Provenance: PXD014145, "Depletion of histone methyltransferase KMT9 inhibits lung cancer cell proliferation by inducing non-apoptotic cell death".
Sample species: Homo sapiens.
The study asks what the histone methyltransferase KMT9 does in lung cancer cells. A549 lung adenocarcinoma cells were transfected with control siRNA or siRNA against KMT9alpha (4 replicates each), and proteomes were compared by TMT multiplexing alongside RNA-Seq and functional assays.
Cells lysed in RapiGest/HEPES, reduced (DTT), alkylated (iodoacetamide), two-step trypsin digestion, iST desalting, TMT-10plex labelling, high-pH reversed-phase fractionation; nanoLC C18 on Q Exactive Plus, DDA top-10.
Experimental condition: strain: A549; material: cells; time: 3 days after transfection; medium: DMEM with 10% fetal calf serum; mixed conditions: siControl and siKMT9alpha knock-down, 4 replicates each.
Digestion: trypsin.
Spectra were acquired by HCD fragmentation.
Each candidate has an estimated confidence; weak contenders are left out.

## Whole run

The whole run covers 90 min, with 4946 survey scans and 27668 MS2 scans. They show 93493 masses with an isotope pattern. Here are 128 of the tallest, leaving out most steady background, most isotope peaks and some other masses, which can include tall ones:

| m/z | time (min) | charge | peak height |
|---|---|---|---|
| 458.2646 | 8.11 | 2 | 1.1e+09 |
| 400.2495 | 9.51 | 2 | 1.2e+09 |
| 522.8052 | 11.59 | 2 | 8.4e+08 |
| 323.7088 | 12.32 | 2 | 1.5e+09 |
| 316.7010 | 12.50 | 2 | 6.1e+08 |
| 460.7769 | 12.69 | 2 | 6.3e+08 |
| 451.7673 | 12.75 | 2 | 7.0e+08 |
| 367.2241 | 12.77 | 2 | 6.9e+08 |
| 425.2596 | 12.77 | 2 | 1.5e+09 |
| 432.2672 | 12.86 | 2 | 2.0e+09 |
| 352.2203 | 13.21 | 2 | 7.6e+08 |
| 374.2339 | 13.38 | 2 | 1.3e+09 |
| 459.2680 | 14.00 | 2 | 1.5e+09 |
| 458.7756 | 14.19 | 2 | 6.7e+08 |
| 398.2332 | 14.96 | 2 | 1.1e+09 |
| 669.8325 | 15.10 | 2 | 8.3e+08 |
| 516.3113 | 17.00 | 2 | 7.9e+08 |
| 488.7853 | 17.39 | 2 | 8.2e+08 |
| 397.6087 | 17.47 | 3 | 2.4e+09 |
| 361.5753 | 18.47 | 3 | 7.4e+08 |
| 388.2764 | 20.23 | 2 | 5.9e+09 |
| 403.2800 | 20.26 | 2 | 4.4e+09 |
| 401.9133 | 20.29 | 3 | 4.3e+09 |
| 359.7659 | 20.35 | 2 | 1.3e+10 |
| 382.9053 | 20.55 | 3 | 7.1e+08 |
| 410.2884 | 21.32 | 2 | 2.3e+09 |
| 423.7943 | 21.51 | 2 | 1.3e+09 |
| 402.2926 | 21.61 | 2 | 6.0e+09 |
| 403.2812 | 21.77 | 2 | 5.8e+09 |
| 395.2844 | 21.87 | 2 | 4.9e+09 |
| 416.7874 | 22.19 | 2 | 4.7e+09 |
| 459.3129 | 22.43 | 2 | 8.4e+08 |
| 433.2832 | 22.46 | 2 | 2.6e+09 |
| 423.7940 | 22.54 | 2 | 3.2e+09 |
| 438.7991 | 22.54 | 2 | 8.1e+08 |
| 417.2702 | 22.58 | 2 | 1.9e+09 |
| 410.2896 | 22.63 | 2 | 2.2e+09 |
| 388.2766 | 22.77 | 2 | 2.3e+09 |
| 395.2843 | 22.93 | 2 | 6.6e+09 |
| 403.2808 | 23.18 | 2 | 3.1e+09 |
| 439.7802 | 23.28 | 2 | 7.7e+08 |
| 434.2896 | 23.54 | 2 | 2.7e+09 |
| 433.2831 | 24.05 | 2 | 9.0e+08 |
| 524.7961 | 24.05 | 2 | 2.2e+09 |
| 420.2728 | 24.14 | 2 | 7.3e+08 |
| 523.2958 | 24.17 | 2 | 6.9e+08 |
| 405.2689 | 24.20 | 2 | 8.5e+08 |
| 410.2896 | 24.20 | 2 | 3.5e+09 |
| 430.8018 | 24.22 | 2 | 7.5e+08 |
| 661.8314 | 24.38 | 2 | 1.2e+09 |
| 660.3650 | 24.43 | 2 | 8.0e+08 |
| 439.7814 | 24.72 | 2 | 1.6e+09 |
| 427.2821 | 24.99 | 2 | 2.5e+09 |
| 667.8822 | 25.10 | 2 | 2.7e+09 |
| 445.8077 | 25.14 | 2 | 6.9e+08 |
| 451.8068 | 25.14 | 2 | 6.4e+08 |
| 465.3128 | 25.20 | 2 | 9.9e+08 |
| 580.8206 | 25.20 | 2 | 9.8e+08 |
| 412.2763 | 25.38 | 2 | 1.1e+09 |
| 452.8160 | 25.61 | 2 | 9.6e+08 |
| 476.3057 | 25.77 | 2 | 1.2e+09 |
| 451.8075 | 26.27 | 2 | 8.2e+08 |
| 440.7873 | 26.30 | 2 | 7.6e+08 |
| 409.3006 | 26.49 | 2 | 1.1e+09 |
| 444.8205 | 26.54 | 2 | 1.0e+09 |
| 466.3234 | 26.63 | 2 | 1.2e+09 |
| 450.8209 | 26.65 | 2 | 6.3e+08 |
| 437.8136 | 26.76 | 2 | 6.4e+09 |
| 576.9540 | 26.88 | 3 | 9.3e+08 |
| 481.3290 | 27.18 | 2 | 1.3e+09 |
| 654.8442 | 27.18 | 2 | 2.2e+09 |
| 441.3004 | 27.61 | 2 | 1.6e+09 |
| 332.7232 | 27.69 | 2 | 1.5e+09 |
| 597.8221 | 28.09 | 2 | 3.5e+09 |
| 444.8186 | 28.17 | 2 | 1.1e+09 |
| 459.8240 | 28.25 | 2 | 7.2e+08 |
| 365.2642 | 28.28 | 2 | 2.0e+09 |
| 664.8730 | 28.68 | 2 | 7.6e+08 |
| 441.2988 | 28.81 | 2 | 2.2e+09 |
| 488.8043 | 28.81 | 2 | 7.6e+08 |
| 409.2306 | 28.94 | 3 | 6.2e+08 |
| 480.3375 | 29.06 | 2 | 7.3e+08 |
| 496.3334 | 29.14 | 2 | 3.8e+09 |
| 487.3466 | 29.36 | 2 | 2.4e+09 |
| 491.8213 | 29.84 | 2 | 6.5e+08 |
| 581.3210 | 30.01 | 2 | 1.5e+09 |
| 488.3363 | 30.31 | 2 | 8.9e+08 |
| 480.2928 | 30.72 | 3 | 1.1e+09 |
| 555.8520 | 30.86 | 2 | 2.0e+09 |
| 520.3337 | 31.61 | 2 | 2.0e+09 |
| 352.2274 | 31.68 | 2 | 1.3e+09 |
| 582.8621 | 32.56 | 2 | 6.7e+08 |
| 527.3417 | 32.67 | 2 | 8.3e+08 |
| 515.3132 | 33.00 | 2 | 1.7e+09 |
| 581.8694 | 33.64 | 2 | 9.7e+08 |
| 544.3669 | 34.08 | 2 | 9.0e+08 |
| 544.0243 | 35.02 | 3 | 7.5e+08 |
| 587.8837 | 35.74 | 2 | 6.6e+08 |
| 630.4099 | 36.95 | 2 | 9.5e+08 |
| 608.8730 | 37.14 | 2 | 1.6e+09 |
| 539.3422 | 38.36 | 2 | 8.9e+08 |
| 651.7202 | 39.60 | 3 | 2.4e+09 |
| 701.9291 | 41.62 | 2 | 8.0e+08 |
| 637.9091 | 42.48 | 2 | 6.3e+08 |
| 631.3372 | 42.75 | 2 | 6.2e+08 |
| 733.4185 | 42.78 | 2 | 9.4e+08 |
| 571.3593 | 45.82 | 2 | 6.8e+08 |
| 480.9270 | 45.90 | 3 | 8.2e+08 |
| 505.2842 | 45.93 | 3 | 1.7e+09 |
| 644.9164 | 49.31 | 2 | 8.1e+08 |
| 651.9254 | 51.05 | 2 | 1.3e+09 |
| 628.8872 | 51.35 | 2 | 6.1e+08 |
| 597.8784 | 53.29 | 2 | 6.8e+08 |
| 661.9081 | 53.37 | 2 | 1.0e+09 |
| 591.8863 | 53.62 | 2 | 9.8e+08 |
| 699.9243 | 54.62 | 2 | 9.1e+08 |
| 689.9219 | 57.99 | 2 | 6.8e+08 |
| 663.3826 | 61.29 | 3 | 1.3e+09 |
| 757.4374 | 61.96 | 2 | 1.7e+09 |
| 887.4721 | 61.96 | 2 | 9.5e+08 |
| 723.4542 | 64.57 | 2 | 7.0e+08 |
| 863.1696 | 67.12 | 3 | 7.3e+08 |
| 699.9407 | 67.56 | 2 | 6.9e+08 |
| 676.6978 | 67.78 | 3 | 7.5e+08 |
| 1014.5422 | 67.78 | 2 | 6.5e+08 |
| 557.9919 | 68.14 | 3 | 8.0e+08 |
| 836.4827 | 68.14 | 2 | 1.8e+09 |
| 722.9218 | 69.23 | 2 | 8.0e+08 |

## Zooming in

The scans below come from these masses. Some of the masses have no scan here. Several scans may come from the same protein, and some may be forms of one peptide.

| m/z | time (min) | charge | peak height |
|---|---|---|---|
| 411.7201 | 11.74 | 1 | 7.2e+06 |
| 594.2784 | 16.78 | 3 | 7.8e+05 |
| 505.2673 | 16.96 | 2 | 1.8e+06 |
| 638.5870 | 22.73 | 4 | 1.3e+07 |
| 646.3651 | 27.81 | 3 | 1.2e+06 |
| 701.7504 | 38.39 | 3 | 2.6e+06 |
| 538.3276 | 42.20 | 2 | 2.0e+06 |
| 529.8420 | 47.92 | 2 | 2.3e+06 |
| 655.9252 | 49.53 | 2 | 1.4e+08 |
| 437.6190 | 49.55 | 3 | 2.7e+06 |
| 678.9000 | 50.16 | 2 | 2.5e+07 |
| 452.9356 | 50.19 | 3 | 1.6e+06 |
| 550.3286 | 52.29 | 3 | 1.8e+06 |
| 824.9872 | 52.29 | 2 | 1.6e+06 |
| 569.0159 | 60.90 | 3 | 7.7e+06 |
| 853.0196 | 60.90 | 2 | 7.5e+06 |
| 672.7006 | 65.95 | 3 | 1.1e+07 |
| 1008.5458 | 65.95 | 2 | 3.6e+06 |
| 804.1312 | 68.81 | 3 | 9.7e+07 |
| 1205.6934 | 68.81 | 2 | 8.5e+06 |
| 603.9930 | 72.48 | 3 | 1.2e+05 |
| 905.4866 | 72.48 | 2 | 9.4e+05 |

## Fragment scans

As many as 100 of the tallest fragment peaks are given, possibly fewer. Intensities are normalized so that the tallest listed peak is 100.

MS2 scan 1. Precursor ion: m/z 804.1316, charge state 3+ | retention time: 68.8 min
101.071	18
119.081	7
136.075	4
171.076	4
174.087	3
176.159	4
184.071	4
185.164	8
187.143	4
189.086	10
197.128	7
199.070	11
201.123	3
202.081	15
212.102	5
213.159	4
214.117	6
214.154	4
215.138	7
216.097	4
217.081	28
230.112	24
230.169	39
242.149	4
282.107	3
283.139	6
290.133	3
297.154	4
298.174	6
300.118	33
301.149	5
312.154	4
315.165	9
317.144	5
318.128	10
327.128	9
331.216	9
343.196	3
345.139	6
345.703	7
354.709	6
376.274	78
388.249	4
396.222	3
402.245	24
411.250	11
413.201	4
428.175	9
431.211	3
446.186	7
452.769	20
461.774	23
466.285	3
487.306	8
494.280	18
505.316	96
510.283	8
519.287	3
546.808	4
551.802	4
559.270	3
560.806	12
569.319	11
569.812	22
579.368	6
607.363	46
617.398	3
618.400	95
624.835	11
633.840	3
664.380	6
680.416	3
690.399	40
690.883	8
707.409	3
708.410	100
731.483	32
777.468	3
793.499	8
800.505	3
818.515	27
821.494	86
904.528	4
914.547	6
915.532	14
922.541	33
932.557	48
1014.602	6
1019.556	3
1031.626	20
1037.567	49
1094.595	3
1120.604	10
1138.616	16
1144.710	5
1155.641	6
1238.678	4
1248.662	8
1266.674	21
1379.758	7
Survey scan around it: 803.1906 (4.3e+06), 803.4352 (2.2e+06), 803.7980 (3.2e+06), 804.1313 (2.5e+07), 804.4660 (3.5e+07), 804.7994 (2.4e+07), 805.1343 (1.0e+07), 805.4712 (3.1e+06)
Proposed sequence: [TMT6plex]-TYLTITDTQLVNSLLEK[TMT6plex]
Posterior probability: 99%
Assignments: 101.071 = Imm-Q, 136.075 = Imm-Y, 174.087 = NS-CO internal, 184.071 = NS-H2O internal, 185.164 = LV-CO internal, 187.143 = LT-CO internal, 189.086 = TD-CO internal, 197.128 = LT-H2O internal, 199.070 = TD-H2O internal, 201.123 = SL internal, 202.081 = NS internal, 212.102 = TQ-H2O internal, 213.159 = LV internal, 214.117 = VN internal, 214.154 = QL-CO internal, 215.138 = LT internal, 217.081 = TD internal, 230.112 = TQ internal, 230.169 = whole tag, 242.149 = QL internal, 283.139 = VNS-H2O internal, 297.154 = NSL-H2O internal, 300.118 = TDT-H2O internal, 301.149 = VNS internal, 315.165 = NSL internal, 318.128 = TDT internal, 327.128 = DTQ-H2O internal, 331.216 = b1, 343.196 = TQL internal, 345.139 = DTQ internal, 376.274 = y1, 431.211 = TITD internal, 446.186 = TDTQ internal, 466.285 = a2, 487.306 = y2-H2O, 494.280 = b2, 505.316 = y2, 579.368 = a3, 607.363 = b3, 618.400 = y3, 680.416 = a4, 690.399 = b4-H2O, 708.410 = b4, 731.483 = y4, 793.499 = a5, 800.505 = y5-H2O, 818.515 = y5, 821.494 = b5, 904.528 = b6-H2O, 914.547 = y6-H2O, 915.532 = y6-NH3, 922.541 = b6, 932.557 = y6, 1014.602 = y7-NH3, 1019.556 = b7-H2O, 1031.626 = y7, 1037.567 = b7, 1120.604 = b8-H2O, 1138.616 = b8, 1144.710 = y8, 1238.678 = a9, 1248.662 = b9-H2O, 1266.674 = b9, 1379.758 = b10

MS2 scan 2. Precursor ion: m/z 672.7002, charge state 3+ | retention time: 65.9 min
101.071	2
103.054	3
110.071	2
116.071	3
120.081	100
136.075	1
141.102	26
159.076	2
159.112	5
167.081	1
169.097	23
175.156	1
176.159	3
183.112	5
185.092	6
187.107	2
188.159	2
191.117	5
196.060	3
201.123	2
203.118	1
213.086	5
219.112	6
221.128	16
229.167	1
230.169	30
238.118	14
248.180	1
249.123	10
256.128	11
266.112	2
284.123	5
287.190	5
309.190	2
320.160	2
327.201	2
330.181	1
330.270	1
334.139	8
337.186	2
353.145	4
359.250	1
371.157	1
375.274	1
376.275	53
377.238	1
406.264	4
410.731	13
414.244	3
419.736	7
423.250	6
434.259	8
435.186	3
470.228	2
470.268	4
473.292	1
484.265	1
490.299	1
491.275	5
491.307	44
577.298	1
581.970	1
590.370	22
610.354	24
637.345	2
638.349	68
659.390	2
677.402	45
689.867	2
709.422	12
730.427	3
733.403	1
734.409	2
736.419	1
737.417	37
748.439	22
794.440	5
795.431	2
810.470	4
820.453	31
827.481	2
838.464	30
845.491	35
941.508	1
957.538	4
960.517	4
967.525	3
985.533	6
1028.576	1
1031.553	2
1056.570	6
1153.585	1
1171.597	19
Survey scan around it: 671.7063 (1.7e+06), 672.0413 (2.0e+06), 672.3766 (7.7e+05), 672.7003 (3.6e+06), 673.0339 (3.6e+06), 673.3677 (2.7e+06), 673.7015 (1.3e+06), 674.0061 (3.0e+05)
Proposed sequence: [TMT6plex]-GFGFVTFADPASVDK[TMT6plex]
Posterior probability: 99%
Assignments: 120.081 = Imm-F, 141.102 = PA-CO internal, 159.076 = AS internal, 159.112 = SV-CO internal, 169.097 = PA internal, 183.112 = VT-H2O internal, 185.092 = DP-CO internal, 187.107 = SV internal, 191.117 = FA-CO internal, 201.123 = VT internal, 213.086 = DP internal, 219.112 = FA internal, 221.128 = TF-CO internal, 230.169 = whole tag, 238.118 = PAS-H2O internal, 249.123 = TF internal, 256.128 = PAS internal, 284.123 = ADP internal, 287.190 = b1, 320.160 = TFA internal, 334.139 = FAD internal, 359.250 = y1-NH3, 371.157 = DPAS internal, 376.275 = y1, 406.264 = a2, 414.244 = y6-H2O 2+, 423.250 = y6 2+, 434.259 = b2, 435.186 = TFAD internal, 473.292 = y2-H2O, 491.307 = y2, 590.370 = y3, 610.354 = a4, 638.349 = b4, 659.390 = y4-H2O, 677.402 = y4, 689.867 = y11 2+, 709.422 = a5, 730.427 = y5-H2O, 737.417 = b5, 748.439 = y5, 810.470 = a6, 820.453 = b6-H2O, 827.481 = y6-H2O, 838.464 = b6, 845.491 = y6, 957.538 = a7, 960.517 = y7, 967.525 = b7-H2O, 985.533 = b7, 1028.576 = a8, 1031.553 = y8, 1056.570 = b8, 1153.585 = b9-H2O, 1171.597 = b9

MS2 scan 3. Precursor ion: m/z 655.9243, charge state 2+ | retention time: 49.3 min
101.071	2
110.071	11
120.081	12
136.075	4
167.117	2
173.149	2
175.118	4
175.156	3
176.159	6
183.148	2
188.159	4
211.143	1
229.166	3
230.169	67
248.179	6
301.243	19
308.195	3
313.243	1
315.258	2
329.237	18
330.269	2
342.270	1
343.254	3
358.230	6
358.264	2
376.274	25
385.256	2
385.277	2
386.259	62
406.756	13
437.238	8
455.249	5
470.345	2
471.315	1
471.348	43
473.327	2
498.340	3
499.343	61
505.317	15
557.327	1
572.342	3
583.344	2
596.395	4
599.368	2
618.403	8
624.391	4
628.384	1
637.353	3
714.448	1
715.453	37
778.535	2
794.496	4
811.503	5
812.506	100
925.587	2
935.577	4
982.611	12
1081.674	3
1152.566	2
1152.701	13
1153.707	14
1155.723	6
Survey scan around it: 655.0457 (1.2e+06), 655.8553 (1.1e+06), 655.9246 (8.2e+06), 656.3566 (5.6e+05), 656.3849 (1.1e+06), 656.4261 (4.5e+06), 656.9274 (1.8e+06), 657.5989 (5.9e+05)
Proposed sequence: [TMT6plex]-VGLPPLEK[TMT6plex]
Posterior probability: 99%
Assignments: 183.148 = LP-CO internal, 211.143 = LP internal, 230.169 = whole tag, 301.243 = a1, 308.195 = LPP internal, 329.237 = b1, 358.230 = y4 2+, 358.264 = a2, 376.274 = y1, 386.259 = b2, 406.756 = y5 2+, 437.238 = PPLE internal, 471.348 = a3, 499.343 = b3, 505.317 = y2, 596.395 = b4, 618.403 = y3, 715.453 = y4, 794.496 = y5-H2O, 812.506 = y5, 925.587 = y6, 935.577 = b7, 982.611 = y7

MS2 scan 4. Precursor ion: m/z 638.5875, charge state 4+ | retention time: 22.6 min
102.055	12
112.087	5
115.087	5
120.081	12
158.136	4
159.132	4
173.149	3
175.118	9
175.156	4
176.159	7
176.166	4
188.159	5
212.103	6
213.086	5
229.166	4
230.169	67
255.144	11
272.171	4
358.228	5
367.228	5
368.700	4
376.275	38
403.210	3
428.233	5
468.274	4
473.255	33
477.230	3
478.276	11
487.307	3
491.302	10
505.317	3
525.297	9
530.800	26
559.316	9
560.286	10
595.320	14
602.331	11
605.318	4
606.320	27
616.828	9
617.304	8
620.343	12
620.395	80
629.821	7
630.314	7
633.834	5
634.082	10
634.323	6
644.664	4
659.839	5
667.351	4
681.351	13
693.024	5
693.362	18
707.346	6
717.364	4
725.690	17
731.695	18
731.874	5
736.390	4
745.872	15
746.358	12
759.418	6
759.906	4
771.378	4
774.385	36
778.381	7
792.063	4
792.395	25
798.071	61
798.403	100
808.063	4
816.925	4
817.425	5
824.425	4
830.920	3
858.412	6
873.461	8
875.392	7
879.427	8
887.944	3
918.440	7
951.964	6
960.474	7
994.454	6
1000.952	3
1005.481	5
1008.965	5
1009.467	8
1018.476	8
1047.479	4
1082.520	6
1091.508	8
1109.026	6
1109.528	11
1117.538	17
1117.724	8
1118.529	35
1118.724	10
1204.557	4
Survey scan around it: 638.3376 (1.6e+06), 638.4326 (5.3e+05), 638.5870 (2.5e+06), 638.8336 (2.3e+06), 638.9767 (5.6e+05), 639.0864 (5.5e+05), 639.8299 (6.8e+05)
Proposed sequence: [TMT6plex]-GADSGEEK[TMT6plex]EEGINREDK[TMT6plex] isolated at M+1
Posterior probability: 99%
Assignments: 102.055 = Imm-E, 112.087 = Imm-R-NH3, 230.169 = whole tag, 358.228 = b2, 376.275 = y1, 473.255 = b3, 491.302 = y2, 530.800 = y7 2+, 559.316 = y10 3+, 560.286 = b4, 595.320 = y8 2+, 602.331 = y11 3+, 616.828 = b8 2+, 617.304 = b5, 620.343 = y3, 633.834 = prec-H2O 4+, 634.082 = prec-NH3 4+, 659.839 = y9 2+, 681.351 = b9 2+, 693.362 = y14 3+, 725.690 = b16 3+, 745.872 = b10 2+, 759.418 = y4-NH3, 774.385 = b11 2+, 830.920 = b12 2+, 873.461 = y5-NH3, 875.392 = b7, 879.427 = b13-NH3 2+, 887.944 = b13 2+

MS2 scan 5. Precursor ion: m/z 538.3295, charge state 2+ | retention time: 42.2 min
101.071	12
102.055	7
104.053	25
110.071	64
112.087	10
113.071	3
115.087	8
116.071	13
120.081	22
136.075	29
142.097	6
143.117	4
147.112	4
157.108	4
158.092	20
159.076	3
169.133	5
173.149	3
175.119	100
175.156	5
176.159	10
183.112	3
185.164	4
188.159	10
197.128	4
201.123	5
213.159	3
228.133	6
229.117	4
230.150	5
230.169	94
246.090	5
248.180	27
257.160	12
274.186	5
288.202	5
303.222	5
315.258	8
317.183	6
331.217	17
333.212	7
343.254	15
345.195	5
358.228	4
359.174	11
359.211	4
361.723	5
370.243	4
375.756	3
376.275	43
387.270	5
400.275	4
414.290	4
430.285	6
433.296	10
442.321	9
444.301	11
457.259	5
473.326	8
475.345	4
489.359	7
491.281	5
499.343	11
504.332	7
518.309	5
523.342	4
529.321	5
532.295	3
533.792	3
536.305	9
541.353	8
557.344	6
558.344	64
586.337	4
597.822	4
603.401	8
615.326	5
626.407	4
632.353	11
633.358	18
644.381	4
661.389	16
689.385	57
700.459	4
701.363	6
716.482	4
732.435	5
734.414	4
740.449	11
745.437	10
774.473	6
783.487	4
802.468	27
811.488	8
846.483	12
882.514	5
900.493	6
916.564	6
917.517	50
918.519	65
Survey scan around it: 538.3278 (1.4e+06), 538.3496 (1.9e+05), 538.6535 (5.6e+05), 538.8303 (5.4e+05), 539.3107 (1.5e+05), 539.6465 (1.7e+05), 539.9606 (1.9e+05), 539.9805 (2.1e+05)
Proposed sequence: [TMT6plex]-TINMLVR
Posterior probability: 99%
Assignments: 104.053 = Imm-M, 112.087 = Imm-R-NH3, 157.108 = y1-H2O, 158.092 = y1-NH3, 175.119 = y1, 230.169 = whole tag, 257.160 = y2-NH3, 274.186 = y2, 303.222 = a1, 331.217 = b1, 359.174 = INM internal, 370.243 = y3-NH3, 387.270 = y3, 444.301 = b2, 518.309 = y4, 529.321 = prec-H2O 2+, 558.344 = b3, 615.326 = y5-NH3, 632.353 = y5, 661.389 = a4, 689.385 = b4, 745.437 = y6, 774.473 = a5, 802.468 = b5

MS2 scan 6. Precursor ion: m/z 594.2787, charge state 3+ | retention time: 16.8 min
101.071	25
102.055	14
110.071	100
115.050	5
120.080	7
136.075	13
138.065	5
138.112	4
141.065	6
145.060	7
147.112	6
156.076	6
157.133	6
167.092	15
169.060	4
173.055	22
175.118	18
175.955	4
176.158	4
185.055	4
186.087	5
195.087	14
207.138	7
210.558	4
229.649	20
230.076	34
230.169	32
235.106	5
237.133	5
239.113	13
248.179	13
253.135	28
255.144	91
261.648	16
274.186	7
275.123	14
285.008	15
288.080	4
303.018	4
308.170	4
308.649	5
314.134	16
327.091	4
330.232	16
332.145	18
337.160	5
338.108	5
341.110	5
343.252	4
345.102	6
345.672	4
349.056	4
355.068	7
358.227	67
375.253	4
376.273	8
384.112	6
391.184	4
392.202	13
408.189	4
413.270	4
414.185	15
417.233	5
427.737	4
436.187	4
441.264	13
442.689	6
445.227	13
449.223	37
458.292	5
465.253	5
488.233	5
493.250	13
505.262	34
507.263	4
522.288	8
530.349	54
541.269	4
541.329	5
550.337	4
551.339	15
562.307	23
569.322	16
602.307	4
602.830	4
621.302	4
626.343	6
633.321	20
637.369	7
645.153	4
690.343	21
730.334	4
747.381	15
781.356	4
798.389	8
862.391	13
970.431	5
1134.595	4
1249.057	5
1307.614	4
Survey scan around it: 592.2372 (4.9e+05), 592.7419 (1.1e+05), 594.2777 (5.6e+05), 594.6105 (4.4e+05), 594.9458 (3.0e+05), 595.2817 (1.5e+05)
Proposed sequence: [TMT6plex]-QM[Oxidation]QGGDGDGGALGHHV
Posterior probability: 99%
Assignments: 101.071 = Imm-Q, 110.071 = Imm-H, 186.087 = GGA internal, 230.076 = GGD internal, 230.169 = whole tag, 237.133 = y2-H2O, 255.144 = y2, 288.080 = DGD internal, 308.170 = LGH internal, 330.232 = a1, 332.145 = GHH internal, 345.102 = GDGD internal, 358.227 = b1, 392.202 = y3, 441.264 = b2-CH4SO, 445.227 = LGHH internal, 449.223 = y4, 488.233 = b2-NH3, 505.262 = b2, 562.307 = y5, 569.322 = b3-CH4SO, 626.343 = b4-CH4SO, 633.321 = b3, 690.343 = b4, 730.334 = b5-NH3, 747.381 = y8, 798.389 = b6-CH4SO, 862.391 = b6

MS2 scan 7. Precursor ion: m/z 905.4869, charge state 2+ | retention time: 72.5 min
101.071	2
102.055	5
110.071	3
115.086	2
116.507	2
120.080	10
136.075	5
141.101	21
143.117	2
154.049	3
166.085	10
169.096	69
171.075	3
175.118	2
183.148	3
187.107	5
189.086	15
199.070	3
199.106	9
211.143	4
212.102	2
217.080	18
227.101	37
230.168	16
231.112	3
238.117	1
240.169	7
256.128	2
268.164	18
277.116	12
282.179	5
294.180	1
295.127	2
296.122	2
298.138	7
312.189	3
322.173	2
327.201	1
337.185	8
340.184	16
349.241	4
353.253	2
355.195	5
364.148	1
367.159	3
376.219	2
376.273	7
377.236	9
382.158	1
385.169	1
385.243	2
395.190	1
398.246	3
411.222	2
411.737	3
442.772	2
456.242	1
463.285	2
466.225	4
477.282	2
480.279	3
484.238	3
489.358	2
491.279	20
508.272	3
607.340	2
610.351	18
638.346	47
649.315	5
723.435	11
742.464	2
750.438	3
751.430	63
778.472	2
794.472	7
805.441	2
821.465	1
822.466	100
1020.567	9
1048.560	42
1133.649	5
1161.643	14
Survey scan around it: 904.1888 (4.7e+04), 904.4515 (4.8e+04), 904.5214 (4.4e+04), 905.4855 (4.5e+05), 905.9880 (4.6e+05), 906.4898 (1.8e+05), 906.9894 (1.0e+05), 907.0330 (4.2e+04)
Proposed sequence: [TMT6plex]-FNFLAPELPAVSEF
Posterior probability: 99%
Assignments: 102.055 = Imm-E, 120.080 = Imm-F, 141.101 = AP-CO internal, 166.085 = y1, 169.096 = AP internal, 183.148 = LP-CO internal, 187.107 = VS internal, 189.086 = SE-CO internal, 199.070 = SE-H2O internal, 199.106 = PE-CO internal, 211.143 = LP internal, 217.080 = SE internal, 227.101 = PE internal, 230.168 = whole tag, 268.164 = PAV internal, 277.116 = y2-H2O, 282.179 = LAP internal, 295.127 = y2, 298.138 = APE internal, 322.173 = PEL-H2O internal, 340.184 = PEL internal, 349.241 = a1, 355.195 = PAVS internal, 364.148 = y3-H2O, 377.236 = b1, 382.158 = y3, 411.222 = LAPE internal, 463.285 = a2, 484.238 = PAVSE internal, 491.279 = b2, 508.272 = PELPA internal, 607.340 = PELPAV internal, 610.351 = a3, 638.346 = b3, 649.315 = y6, 723.435 = a4, 751.430 = b4, 794.472 = a5, 805.441 = b5-NH3, 822.466 = b5, 1020.567 = a7, 1048.560 = b7, 1133.649 = a8, 1161.643 = b8

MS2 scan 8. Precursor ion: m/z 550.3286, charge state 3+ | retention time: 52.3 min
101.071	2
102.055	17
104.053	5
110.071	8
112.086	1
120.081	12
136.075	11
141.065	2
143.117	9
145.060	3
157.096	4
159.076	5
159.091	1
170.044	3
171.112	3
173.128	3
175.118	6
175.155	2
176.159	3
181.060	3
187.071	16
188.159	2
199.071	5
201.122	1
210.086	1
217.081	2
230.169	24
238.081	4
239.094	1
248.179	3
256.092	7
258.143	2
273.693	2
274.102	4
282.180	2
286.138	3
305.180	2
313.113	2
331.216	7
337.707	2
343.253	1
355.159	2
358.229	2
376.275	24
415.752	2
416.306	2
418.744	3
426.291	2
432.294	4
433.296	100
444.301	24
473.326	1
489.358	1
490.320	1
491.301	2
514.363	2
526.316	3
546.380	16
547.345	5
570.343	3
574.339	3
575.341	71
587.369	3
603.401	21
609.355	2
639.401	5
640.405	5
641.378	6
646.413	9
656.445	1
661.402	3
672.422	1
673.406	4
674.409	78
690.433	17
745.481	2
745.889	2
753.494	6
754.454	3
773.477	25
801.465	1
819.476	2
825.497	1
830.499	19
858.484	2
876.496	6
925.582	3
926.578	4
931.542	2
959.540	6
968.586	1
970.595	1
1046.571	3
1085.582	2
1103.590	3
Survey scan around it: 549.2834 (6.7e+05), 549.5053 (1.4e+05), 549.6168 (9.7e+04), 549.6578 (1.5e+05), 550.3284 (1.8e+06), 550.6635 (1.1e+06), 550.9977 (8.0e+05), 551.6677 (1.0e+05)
Proposed sequence: [TMT6plex]-TLMVVGESGLGK[TMT6plex]
Posterior probability: 99%
Assignments: 102.055 = Imm-E, 104.053 = Imm-M, 143.117 = GL-CO internal, 145.060 = SG internal, 157.096 = VG internal, 159.076 = GE-CO internal, 171.112 = GL internal, 187.071 = GE internal, 199.071 = ES-H2O internal, 217.081 = ES internal, 230.169 = whole tag, 256.092 = GES-H2O internal, 258.143 = SGL internal, 273.693 = y3 2+, 274.102 = GES internal, 286.138 = VGE internal, 331.216 = b1, 376.275 = y1, 416.306 = a2, 426.291 = b2-H2O, 433.296 = y2, 444.301 = b2, 546.380 = y3, 547.345 = a3, 575.341 = b3, 603.401 = y4, 646.413 = a4, 672.422 = y5-H2O, 673.406 = y5-NH3, 674.409 = b4, 690.433 = y5, 745.481 = a5, 773.477 = b5, 801.465 = y6-H2O, 819.476 = y6, 830.499 = b6, 858.484 = y7-H2O, 876.496 = y7, 931.542 = a7, 959.540 = b7, 1046.571 = b8, 1085.582 = b9-H2O, 1103.590 = b9

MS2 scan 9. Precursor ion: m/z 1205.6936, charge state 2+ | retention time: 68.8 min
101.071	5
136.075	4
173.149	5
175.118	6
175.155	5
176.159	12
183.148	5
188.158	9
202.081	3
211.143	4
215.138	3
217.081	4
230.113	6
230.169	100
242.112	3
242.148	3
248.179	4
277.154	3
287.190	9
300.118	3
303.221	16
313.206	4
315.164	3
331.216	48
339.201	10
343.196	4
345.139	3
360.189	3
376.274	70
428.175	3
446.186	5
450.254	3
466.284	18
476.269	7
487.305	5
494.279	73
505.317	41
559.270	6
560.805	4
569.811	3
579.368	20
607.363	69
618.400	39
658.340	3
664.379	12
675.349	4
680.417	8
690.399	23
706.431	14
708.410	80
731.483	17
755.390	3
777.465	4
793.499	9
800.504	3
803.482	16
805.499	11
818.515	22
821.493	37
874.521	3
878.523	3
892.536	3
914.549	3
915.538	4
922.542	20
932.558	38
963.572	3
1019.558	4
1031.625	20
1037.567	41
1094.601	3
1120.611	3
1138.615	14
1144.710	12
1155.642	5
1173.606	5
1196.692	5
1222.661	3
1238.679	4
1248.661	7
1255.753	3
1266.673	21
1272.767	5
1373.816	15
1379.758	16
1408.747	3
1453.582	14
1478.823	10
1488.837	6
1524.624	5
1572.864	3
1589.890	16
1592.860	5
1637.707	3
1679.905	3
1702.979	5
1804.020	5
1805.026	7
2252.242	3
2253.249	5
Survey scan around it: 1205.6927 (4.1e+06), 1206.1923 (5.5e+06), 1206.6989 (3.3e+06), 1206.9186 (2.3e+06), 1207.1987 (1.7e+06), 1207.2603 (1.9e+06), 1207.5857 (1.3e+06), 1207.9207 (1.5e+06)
The same neutral mass as scan 1, at another charge and at about the same time. Recurring here: that scan's y1, y2, y3, y4, y5, y6, y7 and y8.
Proposed sequence: [TMT6plex]-TYLTITDTQLVNSLLEK[TMT6plex]
Posterior probability: 99%
Assignments: 101.071 = Imm-Q, 136.075 = Imm-Y, 202.081 = NS internal, 215.138 = LT internal, 217.081 = TD internal, 230.113 = TQ internal, 230.169 = whole tag, 242.148 = QL internal, 277.154 = YL internal, 303.221 = a1, 315.164 = NSL internal, 331.216 = b1, 343.196 = TQL internal, 345.139 = DTQ internal, 376.274 = y1, 446.186 = TDTQ internal, 466.284 = a2, 476.269 = b2-H2O, 487.305 = y2-H2O, 494.279 = b2, 505.317 = y2, 579.368 = a3, 607.363 = b3, 618.400 = y3, 680.417 = a4, 690.399 = b4-H2O, 708.410 = b4, 731.483 = y4, 793.499 = a5, 800.504 = y5-H2O, 803.482 = b5-H2O, 818.515 = y5, 821.493 = b5, 914.549 = y6-H2O, 915.538 = y6-NH3, 922.542 = b6, 932.558 = y6, 1019.558 = b7-H2O, 1031.625 = y7, 1037.567 = b7, 1120.611 = b8-H2O, 1138.615 = b8, 1144.710 = y8, 1196.692 = prec-H2O 2+, 1238.679 = a9, 1248.661 = b9-H2O, 1266.673 = b9, 1272.767 = y9, 1373.816 = y10, 1379.758 = b10, 1478.823 = b11, 1488.837 = y11, 1572.864 = y12-NH3, 1589.890 = y12, 1592.860 = b12, 1679.905 = b13, 1702.979 = y13, 1804.020 = y14, 1805.026 = y14 M+1
Another precursor seems to contribute: [TMT6plex]-YTIVVSATASDAAPLQYLAPYSGC[Carbamidomethyl]SMGEYFR, charge 3, m/z 1206.58; its peaks: 175.118 = y1, 706.431 = b4, 805.499 = b5, 892.536 = b6, 963.572 = b7, 1408.747 = b12, 1453.582 = y12, 1524.624 = y13, 1637.707 = y14

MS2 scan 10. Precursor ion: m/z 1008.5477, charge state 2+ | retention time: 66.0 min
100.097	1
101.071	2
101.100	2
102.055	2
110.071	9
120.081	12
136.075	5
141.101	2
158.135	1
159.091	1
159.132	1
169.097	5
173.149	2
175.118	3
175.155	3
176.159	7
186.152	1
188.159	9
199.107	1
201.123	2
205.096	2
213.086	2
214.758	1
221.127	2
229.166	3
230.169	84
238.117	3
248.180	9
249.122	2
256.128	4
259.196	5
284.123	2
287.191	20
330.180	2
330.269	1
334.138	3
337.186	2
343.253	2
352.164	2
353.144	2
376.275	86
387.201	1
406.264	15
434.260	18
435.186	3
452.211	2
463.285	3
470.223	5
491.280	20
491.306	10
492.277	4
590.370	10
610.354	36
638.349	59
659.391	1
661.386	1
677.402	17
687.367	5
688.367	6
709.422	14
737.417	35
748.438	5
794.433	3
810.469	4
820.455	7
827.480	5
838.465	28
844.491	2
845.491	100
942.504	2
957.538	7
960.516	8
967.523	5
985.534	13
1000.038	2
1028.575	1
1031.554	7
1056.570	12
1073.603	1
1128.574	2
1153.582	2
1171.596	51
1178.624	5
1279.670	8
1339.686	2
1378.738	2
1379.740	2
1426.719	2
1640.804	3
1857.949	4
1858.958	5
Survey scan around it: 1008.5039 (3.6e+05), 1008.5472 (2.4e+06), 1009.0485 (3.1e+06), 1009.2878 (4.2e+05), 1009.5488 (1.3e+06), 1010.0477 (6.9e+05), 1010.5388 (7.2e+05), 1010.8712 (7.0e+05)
The same neutral mass as scan 2, in a different charge state and at about the same time. Recurring here: scan 2's y1, y2, y3, y4, y5, y6, y7 and y8.
Proposed sequence: [TMT6plex]-GFGFVTFADPASVDK[TMT6plex]
Posterior probability: 99%
Assignments: 120.081 = Imm-F, 141.101 = PA-CO internal, 169.097 = PA internal, 201.123 = VT internal, 205.096 = FG internal, 213.086 = DP internal, 221.127 = TF-CO internal, 230.169 = whole tag, 238.117 = PAS-H2O internal, 249.122 = TF internal, 256.128 = PAS internal, 259.196 = a1, 284.123 = ADP internal, 287.191 = b1, 334.138 = FAD internal, 352.164 = FGF internal, 376.275 = y1, 406.264 = a2, 434.260 = b2, 435.186 = TFAD internal, 463.285 = a3, 470.223 = PASVD internal, 491.280 = b3, 491.306 = y2, 590.370 = y3, 610.354 = a4, 638.349 = b4, 659.391 = y4-H2O, 677.402 = y4, 709.422 = a5, 737.417 = b5, 748.438 = y5, 810.469 = a6, 820.455 = b6-H2O, 827.480 = y6-H2O, 838.465 = b6, 845.491 = y6, 942.504 = y7-H2O, 957.538 = a7, 960.516 = y7, 967.523 = b7-H2O, 985.534 = b7, 1000.038 = prec-NH3 2+, 1028.575 = a8, 1031.554 = y8, 1056.570 = b8, 1153.582 = b9-H2O, 1171.596 = b9, 1178.624 = y9, 1279.670 = y10, 1339.686 = b11, 1378.738 = y11, 1379.740 = y11 M+1, 1426.719 = b12, 1640.804 = b14

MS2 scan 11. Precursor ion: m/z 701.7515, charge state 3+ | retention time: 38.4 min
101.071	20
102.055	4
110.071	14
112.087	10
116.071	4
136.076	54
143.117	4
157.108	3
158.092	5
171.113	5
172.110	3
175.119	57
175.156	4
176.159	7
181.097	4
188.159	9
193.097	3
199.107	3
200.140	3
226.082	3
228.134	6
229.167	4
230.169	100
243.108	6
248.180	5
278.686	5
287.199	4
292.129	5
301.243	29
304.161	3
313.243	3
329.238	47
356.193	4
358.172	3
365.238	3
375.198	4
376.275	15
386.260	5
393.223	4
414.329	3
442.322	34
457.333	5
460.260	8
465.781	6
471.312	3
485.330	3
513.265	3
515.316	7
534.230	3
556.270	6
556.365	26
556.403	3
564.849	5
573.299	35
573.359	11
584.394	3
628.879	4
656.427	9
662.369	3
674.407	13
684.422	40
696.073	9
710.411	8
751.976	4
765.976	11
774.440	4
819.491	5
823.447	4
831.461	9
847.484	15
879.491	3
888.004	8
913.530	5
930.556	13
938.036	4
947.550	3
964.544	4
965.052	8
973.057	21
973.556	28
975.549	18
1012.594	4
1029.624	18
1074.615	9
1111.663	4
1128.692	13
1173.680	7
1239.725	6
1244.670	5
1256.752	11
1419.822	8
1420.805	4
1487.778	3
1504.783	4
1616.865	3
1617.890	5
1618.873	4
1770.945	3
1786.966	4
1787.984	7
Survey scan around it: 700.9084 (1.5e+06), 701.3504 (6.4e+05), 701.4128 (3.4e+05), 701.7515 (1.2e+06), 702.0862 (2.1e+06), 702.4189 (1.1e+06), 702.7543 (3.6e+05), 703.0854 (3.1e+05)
Proposed sequence: [TMT6plex]-VINQYQVVK[TMT6plex]PTAER
Posterior probability: 99%
Assignments: 101.071 = Imm-Q, 102.055 = Imm-E, 112.087 = Imm-R-NH3, 136.076 = Imm-Y, 157.108 = y1-H2O, 158.092 = y1-NH3, 171.113 = PT-CO internal, 175.119 = y1, 181.097 = PT-H2O internal, 199.107 = PT internal, 200.140 = IN-CO internal, 228.134 = IN internal, 230.169 = whole tag, 243.108 = NQ internal, 292.129 = QY internal, 301.243 = a1, 304.161 = y2, 329.238 = b1, 356.193 = INQ internal, 358.172 = y3-NH3, 375.198 = y3, 414.329 = a2, 442.322 = b2, 457.333 = VK[TMT6plex] internal, 465.781 = y6 2+, 515.316 = y7 2+, 534.230 = NQYQ internal, 556.270 = y5-NH3, 556.365 = b3, 556.403 = VVK[TMT6plex] internal, 564.849 = y8 2+, 573.299 = y5, 628.879 = y9 2+, 656.427 = a4, 684.422 = b4, 696.073 = prec-NH3 3+, 710.411 = y10 2+, 765.976 = b9 2+, 774.440 = y11 2+, 819.491 = a5, 831.461 = y12 2+, 847.484 = b5, 879.491 = y13-NH3 2+, 888.004 = y13 2+, 913.530 = y6-NH3, 930.556 = y6, 947.550 = a6, 975.549 = b6, 1012.594 = y7-NH3, 1029.624 = y7, 1074.615 = b7, 1111.663 = y8-NH3, 1128.692 = y8, 1173.680 = b8, 1239.725 = y9-NH3, 1256.752 = y9, 1419.822 = y10

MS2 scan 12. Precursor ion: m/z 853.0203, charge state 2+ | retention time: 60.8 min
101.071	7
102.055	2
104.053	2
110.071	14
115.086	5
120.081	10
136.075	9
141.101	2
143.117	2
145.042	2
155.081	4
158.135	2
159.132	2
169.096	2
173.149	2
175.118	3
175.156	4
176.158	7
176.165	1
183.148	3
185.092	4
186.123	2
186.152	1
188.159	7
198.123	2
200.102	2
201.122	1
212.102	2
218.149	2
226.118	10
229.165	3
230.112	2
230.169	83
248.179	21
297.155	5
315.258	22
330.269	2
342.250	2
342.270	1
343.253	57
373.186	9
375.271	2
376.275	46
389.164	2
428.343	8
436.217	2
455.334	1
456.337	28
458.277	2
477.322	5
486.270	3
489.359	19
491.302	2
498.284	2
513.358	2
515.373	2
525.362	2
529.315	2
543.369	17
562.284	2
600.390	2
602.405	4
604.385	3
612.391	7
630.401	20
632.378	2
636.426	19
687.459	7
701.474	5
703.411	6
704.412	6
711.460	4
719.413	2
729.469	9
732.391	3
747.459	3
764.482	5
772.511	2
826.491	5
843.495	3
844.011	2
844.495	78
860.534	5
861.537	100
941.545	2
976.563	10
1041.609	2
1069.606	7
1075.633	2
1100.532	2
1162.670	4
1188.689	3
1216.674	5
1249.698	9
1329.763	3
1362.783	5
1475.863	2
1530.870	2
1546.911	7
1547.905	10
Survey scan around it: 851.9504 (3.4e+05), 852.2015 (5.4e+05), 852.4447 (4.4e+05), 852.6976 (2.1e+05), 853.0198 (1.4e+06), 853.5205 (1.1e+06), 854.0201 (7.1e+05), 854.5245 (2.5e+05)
Proposed sequence: [TMT6plex]-LISSVDPQFLK[TMT6plex]
Posterior probability: 99%
Assignments: 101.071 = Imm-Q, 120.081 = Imm-F, 198.123 = PQ-CO internal, 201.122 = IS internal, 226.118 = PQ internal, 230.169 = whole tag, 315.258 = a1, 343.253 = b1, 373.186 = PQF internal, 376.275 = y1, 389.164 = SSVD internal, 428.343 = a2, 456.337 = b2, 486.270 = PQFL internal, 489.359 = y2, 515.373 = a3, 525.362 = b3-H2O, 529.315 = y7-H2O 2+, 543.369 = b3, 602.405 = a4, 612.391 = b4-H2O, 630.401 = b4, 636.426 = y3, 701.474 = a5, 711.460 = b5-H2O, 729.469 = b5, 747.459 = y4-NH3, 764.482 = y4, 826.491 = b6-H2O, 844.011 = prec-H2O 2+, 844.495 = b6, 861.537 = y5, 941.545 = b7, 976.563 = y6, 1041.609 = a8, 1069.606 = b8, 1075.633 = y7, 1162.670 = y8, 1216.674 = b9, 1249.698 = y9, 1329.763 = b10, 1362.783 = y10

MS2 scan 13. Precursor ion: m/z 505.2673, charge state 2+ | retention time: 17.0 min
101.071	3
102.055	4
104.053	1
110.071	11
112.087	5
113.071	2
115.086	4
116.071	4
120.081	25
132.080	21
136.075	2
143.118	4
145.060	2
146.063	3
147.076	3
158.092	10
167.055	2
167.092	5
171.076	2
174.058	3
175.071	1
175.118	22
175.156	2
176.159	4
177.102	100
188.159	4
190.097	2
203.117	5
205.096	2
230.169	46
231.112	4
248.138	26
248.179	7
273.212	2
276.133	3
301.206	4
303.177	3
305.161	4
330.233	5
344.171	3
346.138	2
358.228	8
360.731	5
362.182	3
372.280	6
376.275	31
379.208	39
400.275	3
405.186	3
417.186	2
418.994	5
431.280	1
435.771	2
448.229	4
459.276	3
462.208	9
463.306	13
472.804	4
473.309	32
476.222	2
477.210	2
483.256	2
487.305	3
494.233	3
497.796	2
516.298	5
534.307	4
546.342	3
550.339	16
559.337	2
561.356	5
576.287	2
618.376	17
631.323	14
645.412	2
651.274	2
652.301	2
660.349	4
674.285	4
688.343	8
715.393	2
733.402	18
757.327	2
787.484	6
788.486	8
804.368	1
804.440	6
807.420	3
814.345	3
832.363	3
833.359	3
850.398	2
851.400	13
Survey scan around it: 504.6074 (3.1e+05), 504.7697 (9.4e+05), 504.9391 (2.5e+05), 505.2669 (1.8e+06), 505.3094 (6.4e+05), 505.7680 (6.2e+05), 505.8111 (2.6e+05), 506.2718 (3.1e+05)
Proposed sequence: [TMT6plex]-QTGN[Deamidated]GFR
Posterior probability: 99%
Assignments: 101.071 = Imm-Q, 112.087 = Imm-R-NH3, 120.081 = Imm-F, 158.092 = y1-NH3, 175.118 = y1, 230.169 = whole tag, 276.133 = y5 2+, 305.161 = y2-NH3, 330.233 = a1, 358.228 = b1, 362.182 = y3-NH3, 379.208 = y3, 431.280 = a2, 459.276 = b2, 476.222 = y4-H2O, 477.210 = y4-NH3, 494.233 = y4, 516.298 = b3, 631.323 = b4, 652.301 = y6, 660.349 = a5, 688.343 = b5

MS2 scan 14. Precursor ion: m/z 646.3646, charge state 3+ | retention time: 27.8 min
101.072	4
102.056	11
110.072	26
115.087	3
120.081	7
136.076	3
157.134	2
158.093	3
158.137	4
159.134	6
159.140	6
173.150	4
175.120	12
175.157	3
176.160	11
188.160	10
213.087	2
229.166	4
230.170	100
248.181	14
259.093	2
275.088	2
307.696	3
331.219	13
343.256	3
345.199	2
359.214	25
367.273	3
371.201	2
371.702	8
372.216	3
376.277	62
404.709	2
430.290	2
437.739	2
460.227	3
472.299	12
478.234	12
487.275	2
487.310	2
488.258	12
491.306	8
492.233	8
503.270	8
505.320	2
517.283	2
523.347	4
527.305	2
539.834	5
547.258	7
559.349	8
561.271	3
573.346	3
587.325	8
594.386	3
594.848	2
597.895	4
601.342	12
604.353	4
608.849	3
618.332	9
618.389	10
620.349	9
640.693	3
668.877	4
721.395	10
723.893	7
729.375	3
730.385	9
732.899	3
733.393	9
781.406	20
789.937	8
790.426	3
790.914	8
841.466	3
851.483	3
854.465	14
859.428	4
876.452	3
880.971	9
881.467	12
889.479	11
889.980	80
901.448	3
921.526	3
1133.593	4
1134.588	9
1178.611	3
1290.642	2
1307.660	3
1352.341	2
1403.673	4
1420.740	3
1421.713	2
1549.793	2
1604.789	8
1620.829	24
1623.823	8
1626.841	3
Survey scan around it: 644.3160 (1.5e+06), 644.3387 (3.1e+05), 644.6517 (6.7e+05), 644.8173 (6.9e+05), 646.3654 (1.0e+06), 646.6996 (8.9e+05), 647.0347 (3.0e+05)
Proposed sequence: [TMT6plex]-EIEEEK[TMT6plex]TEDK[TMT6plex]
Posterior probability: 90%
Assignments: 102.056 = Imm-E, 230.170 = whole tag, 331.219 = a1, 359.214 = b1, 376.277 = y1, 472.299 = b2, 491.306 = y2, 539.834 = y5 2+, 573.346 = a3, 601.342 = b3, 604.353 = y6 2+, 608.849 = b6 2+, 620.349 = y3, 640.693 = prec-NH3 3+, 668.877 = y7 2+, 721.395 = y4, 723.893 = b8 2+, 730.385 = b4, 733.393 = y8 2+, 781.406 = b9 2+, 789.937 = y9 2+, 859.428 = b5

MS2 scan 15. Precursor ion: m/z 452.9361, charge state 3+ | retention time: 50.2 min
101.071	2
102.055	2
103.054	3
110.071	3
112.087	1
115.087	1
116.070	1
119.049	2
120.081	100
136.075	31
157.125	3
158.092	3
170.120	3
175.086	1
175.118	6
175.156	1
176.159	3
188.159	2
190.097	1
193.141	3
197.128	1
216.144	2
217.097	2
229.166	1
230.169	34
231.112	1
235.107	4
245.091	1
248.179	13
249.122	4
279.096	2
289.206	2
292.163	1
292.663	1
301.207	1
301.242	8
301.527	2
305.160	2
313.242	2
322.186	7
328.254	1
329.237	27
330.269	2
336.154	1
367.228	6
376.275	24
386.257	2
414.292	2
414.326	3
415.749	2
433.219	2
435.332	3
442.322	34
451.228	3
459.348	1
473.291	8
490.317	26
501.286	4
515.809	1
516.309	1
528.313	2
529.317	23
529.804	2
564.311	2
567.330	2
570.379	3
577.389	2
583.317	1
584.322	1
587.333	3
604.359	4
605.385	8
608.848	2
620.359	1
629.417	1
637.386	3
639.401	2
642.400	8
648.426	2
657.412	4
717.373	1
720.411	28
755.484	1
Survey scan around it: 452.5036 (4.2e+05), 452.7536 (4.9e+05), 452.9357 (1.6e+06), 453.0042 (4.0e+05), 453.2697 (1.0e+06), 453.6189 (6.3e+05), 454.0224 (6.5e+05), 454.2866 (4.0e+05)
Proposed sequence: [TMT6plex]-VLYDFNK[TMT6plex]
Posterior probability: 98%
Assignments: 120.081 = Imm-F, 136.075 = Imm-Y, 230.169 = whole tag, 279.096 = YD internal, 301.242 = a1, 329.237 = b1, 376.275 = y1, 414.326 = a2, 442.322 = b2, 473.291 = y2-NH3, 490.317 = y2, 577.389 = a3, 605.385 = b3, 620.359 = y3-NH3, 637.386 = y3, 720.411 = b4

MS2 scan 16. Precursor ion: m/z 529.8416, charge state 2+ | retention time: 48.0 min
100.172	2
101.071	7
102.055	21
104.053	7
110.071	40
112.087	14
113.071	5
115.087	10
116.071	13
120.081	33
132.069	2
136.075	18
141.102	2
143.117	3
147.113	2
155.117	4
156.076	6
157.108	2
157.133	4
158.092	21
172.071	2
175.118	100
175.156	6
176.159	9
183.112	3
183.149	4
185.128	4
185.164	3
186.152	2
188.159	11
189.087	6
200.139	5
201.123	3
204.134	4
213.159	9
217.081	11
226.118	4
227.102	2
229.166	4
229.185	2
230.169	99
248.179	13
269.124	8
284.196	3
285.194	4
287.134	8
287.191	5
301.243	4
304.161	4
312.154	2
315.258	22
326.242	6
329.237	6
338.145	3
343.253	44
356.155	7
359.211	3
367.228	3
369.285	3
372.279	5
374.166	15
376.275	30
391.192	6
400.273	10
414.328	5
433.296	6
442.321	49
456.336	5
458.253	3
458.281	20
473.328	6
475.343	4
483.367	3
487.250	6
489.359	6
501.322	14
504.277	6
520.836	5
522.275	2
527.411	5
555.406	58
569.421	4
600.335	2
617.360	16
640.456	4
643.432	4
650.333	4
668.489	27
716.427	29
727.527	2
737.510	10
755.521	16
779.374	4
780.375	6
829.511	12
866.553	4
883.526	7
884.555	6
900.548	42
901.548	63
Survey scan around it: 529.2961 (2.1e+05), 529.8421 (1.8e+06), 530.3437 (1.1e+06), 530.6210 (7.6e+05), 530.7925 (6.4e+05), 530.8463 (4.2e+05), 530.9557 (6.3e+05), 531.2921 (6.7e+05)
Proposed sequence: [TMT6plex]-LVLLSER
Posterior probability: 99%
Assignments: 102.055 = Imm-E, 112.087 = Imm-R-NH3, 157.108 = y1-H2O, 158.092 = y1-NH3, 175.118 = y1, 230.169 = whole tag, 287.134 = y2-NH3, 304.161 = y2, 315.258 = a1, 326.242 = VLL internal, 343.253 = b1, 374.166 = y3-NH3, 391.192 = y3, 414.328 = a2, 442.321 = b2, 487.250 = y4-NH3, 504.277 = y4, 520.836 = prec-H2O 2+, 527.411 = a3, 555.406 = b3, 600.335 = y5-NH3, 617.360 = y5, 668.489 = b4, 716.427 = y6, 727.527 = a5, 737.510 = b5-H2O, 755.521 = b5, 866.553 = b6-H2O, 884.555 = b6

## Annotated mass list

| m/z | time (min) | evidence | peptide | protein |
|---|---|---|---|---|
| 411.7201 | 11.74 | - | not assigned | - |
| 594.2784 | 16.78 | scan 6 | [TMT6plex]-QM[Oxidation]QGGDGDGGALGHHV | SEPTIN2 |
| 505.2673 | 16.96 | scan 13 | [TMT6plex]-QTGN[Deamidated]GFR | LAMC2 |
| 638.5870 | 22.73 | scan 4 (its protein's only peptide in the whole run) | [TMT6plex]-GADSGEEK[TMT6plex]EEGINREDK[TMT6plex] isolated at M+1 | PBDC1 (rests on one peptide) |
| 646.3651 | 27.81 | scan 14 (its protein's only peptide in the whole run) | [TMT6plex]-EIEEEK[TMT6plex]TEDK[TMT6plex] | ARID4A (rests on one peptide) |
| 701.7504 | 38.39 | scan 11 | [TMT6plex]-VINQYQVVK[TMT6plex]PTAER | USP10 |
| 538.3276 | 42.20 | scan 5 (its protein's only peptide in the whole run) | [TMT6plex]-TINMLVR | LSS (rests on one peptide) |
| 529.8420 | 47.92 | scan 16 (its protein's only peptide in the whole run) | [TMT6plex]-LVLLSER | MAN2B2 (rests on one peptide) |
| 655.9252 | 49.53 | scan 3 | [TMT6plex]-VGLPPLEK[TMT6plex] | HADHB |
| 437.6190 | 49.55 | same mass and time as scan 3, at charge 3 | [TMT6plex]-VGLPPLEK[TMT6plex] | HADHB |
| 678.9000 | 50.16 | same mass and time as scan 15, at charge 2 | [TMT6plex]-VLYDFNK[TMT6plex] | MPHOSPH10 |
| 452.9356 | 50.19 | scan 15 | [TMT6plex]-VLYDFNK[TMT6plex] | MPHOSPH10 |
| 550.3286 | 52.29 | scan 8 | [TMT6plex]-TLMVVGESGLGK[TMT6plex] | SEPTIN2 (or a close relative) |
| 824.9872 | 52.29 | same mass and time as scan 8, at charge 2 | [TMT6plex]-TLMVVGESGLGK[TMT6plex] | SEPTIN2 (or a close relative) |
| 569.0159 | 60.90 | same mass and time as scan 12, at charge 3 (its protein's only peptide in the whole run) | [TMT6plex]-LISSVDPQFLK[TMT6plex] | PBDC1 (rests on one peptide) |
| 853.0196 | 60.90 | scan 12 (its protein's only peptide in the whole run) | [TMT6plex]-LISSVDPQFLK[TMT6plex] | PBDC1 (rests on one peptide) |
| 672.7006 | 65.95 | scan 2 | [TMT6plex]-GFGFVTFADPASVDK[TMT6plex] | MSI2 |
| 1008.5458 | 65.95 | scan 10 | [TMT6plex]-GFGFVTFADPASVDK[TMT6plex] | MSI2 |
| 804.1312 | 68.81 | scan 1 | [TMT6plex]-TYLTITDTQLVNSLLEK[TMT6plex] | RRP12 |
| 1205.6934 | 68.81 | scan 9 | [TMT6plex]-TYLTITDTQLVNSLLEK[TMT6plex] | RRP12 |
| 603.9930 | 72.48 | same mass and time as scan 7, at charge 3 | [TMT6plex]-FNFLAPELPAVSEF | HADHB |
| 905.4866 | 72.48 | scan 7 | [TMT6plex]-FNFLAPELPAVSEF | HADHB |

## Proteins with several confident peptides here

- Scans 3 and 7: 2 peptides of Trifunctional enzyme subunit beta, mitochondrial (HADHB, P55084). These scans cover residues 204-217 and 409-416 of its 474 residues.
- Scans 4 and 12: 2 peptides of Protein PBDC1 (PBDC1, Q9BVG4). These scans cover residues 53-63 and 194-210 of its 233 residues.
- Scans 6 and 8: 2 peptides of Septin-2 (SEPTIN2, Q15019). These scans cover residues 39-50 and 346-361 of its 361 residues. 1 of the peptides could also come from a close relative.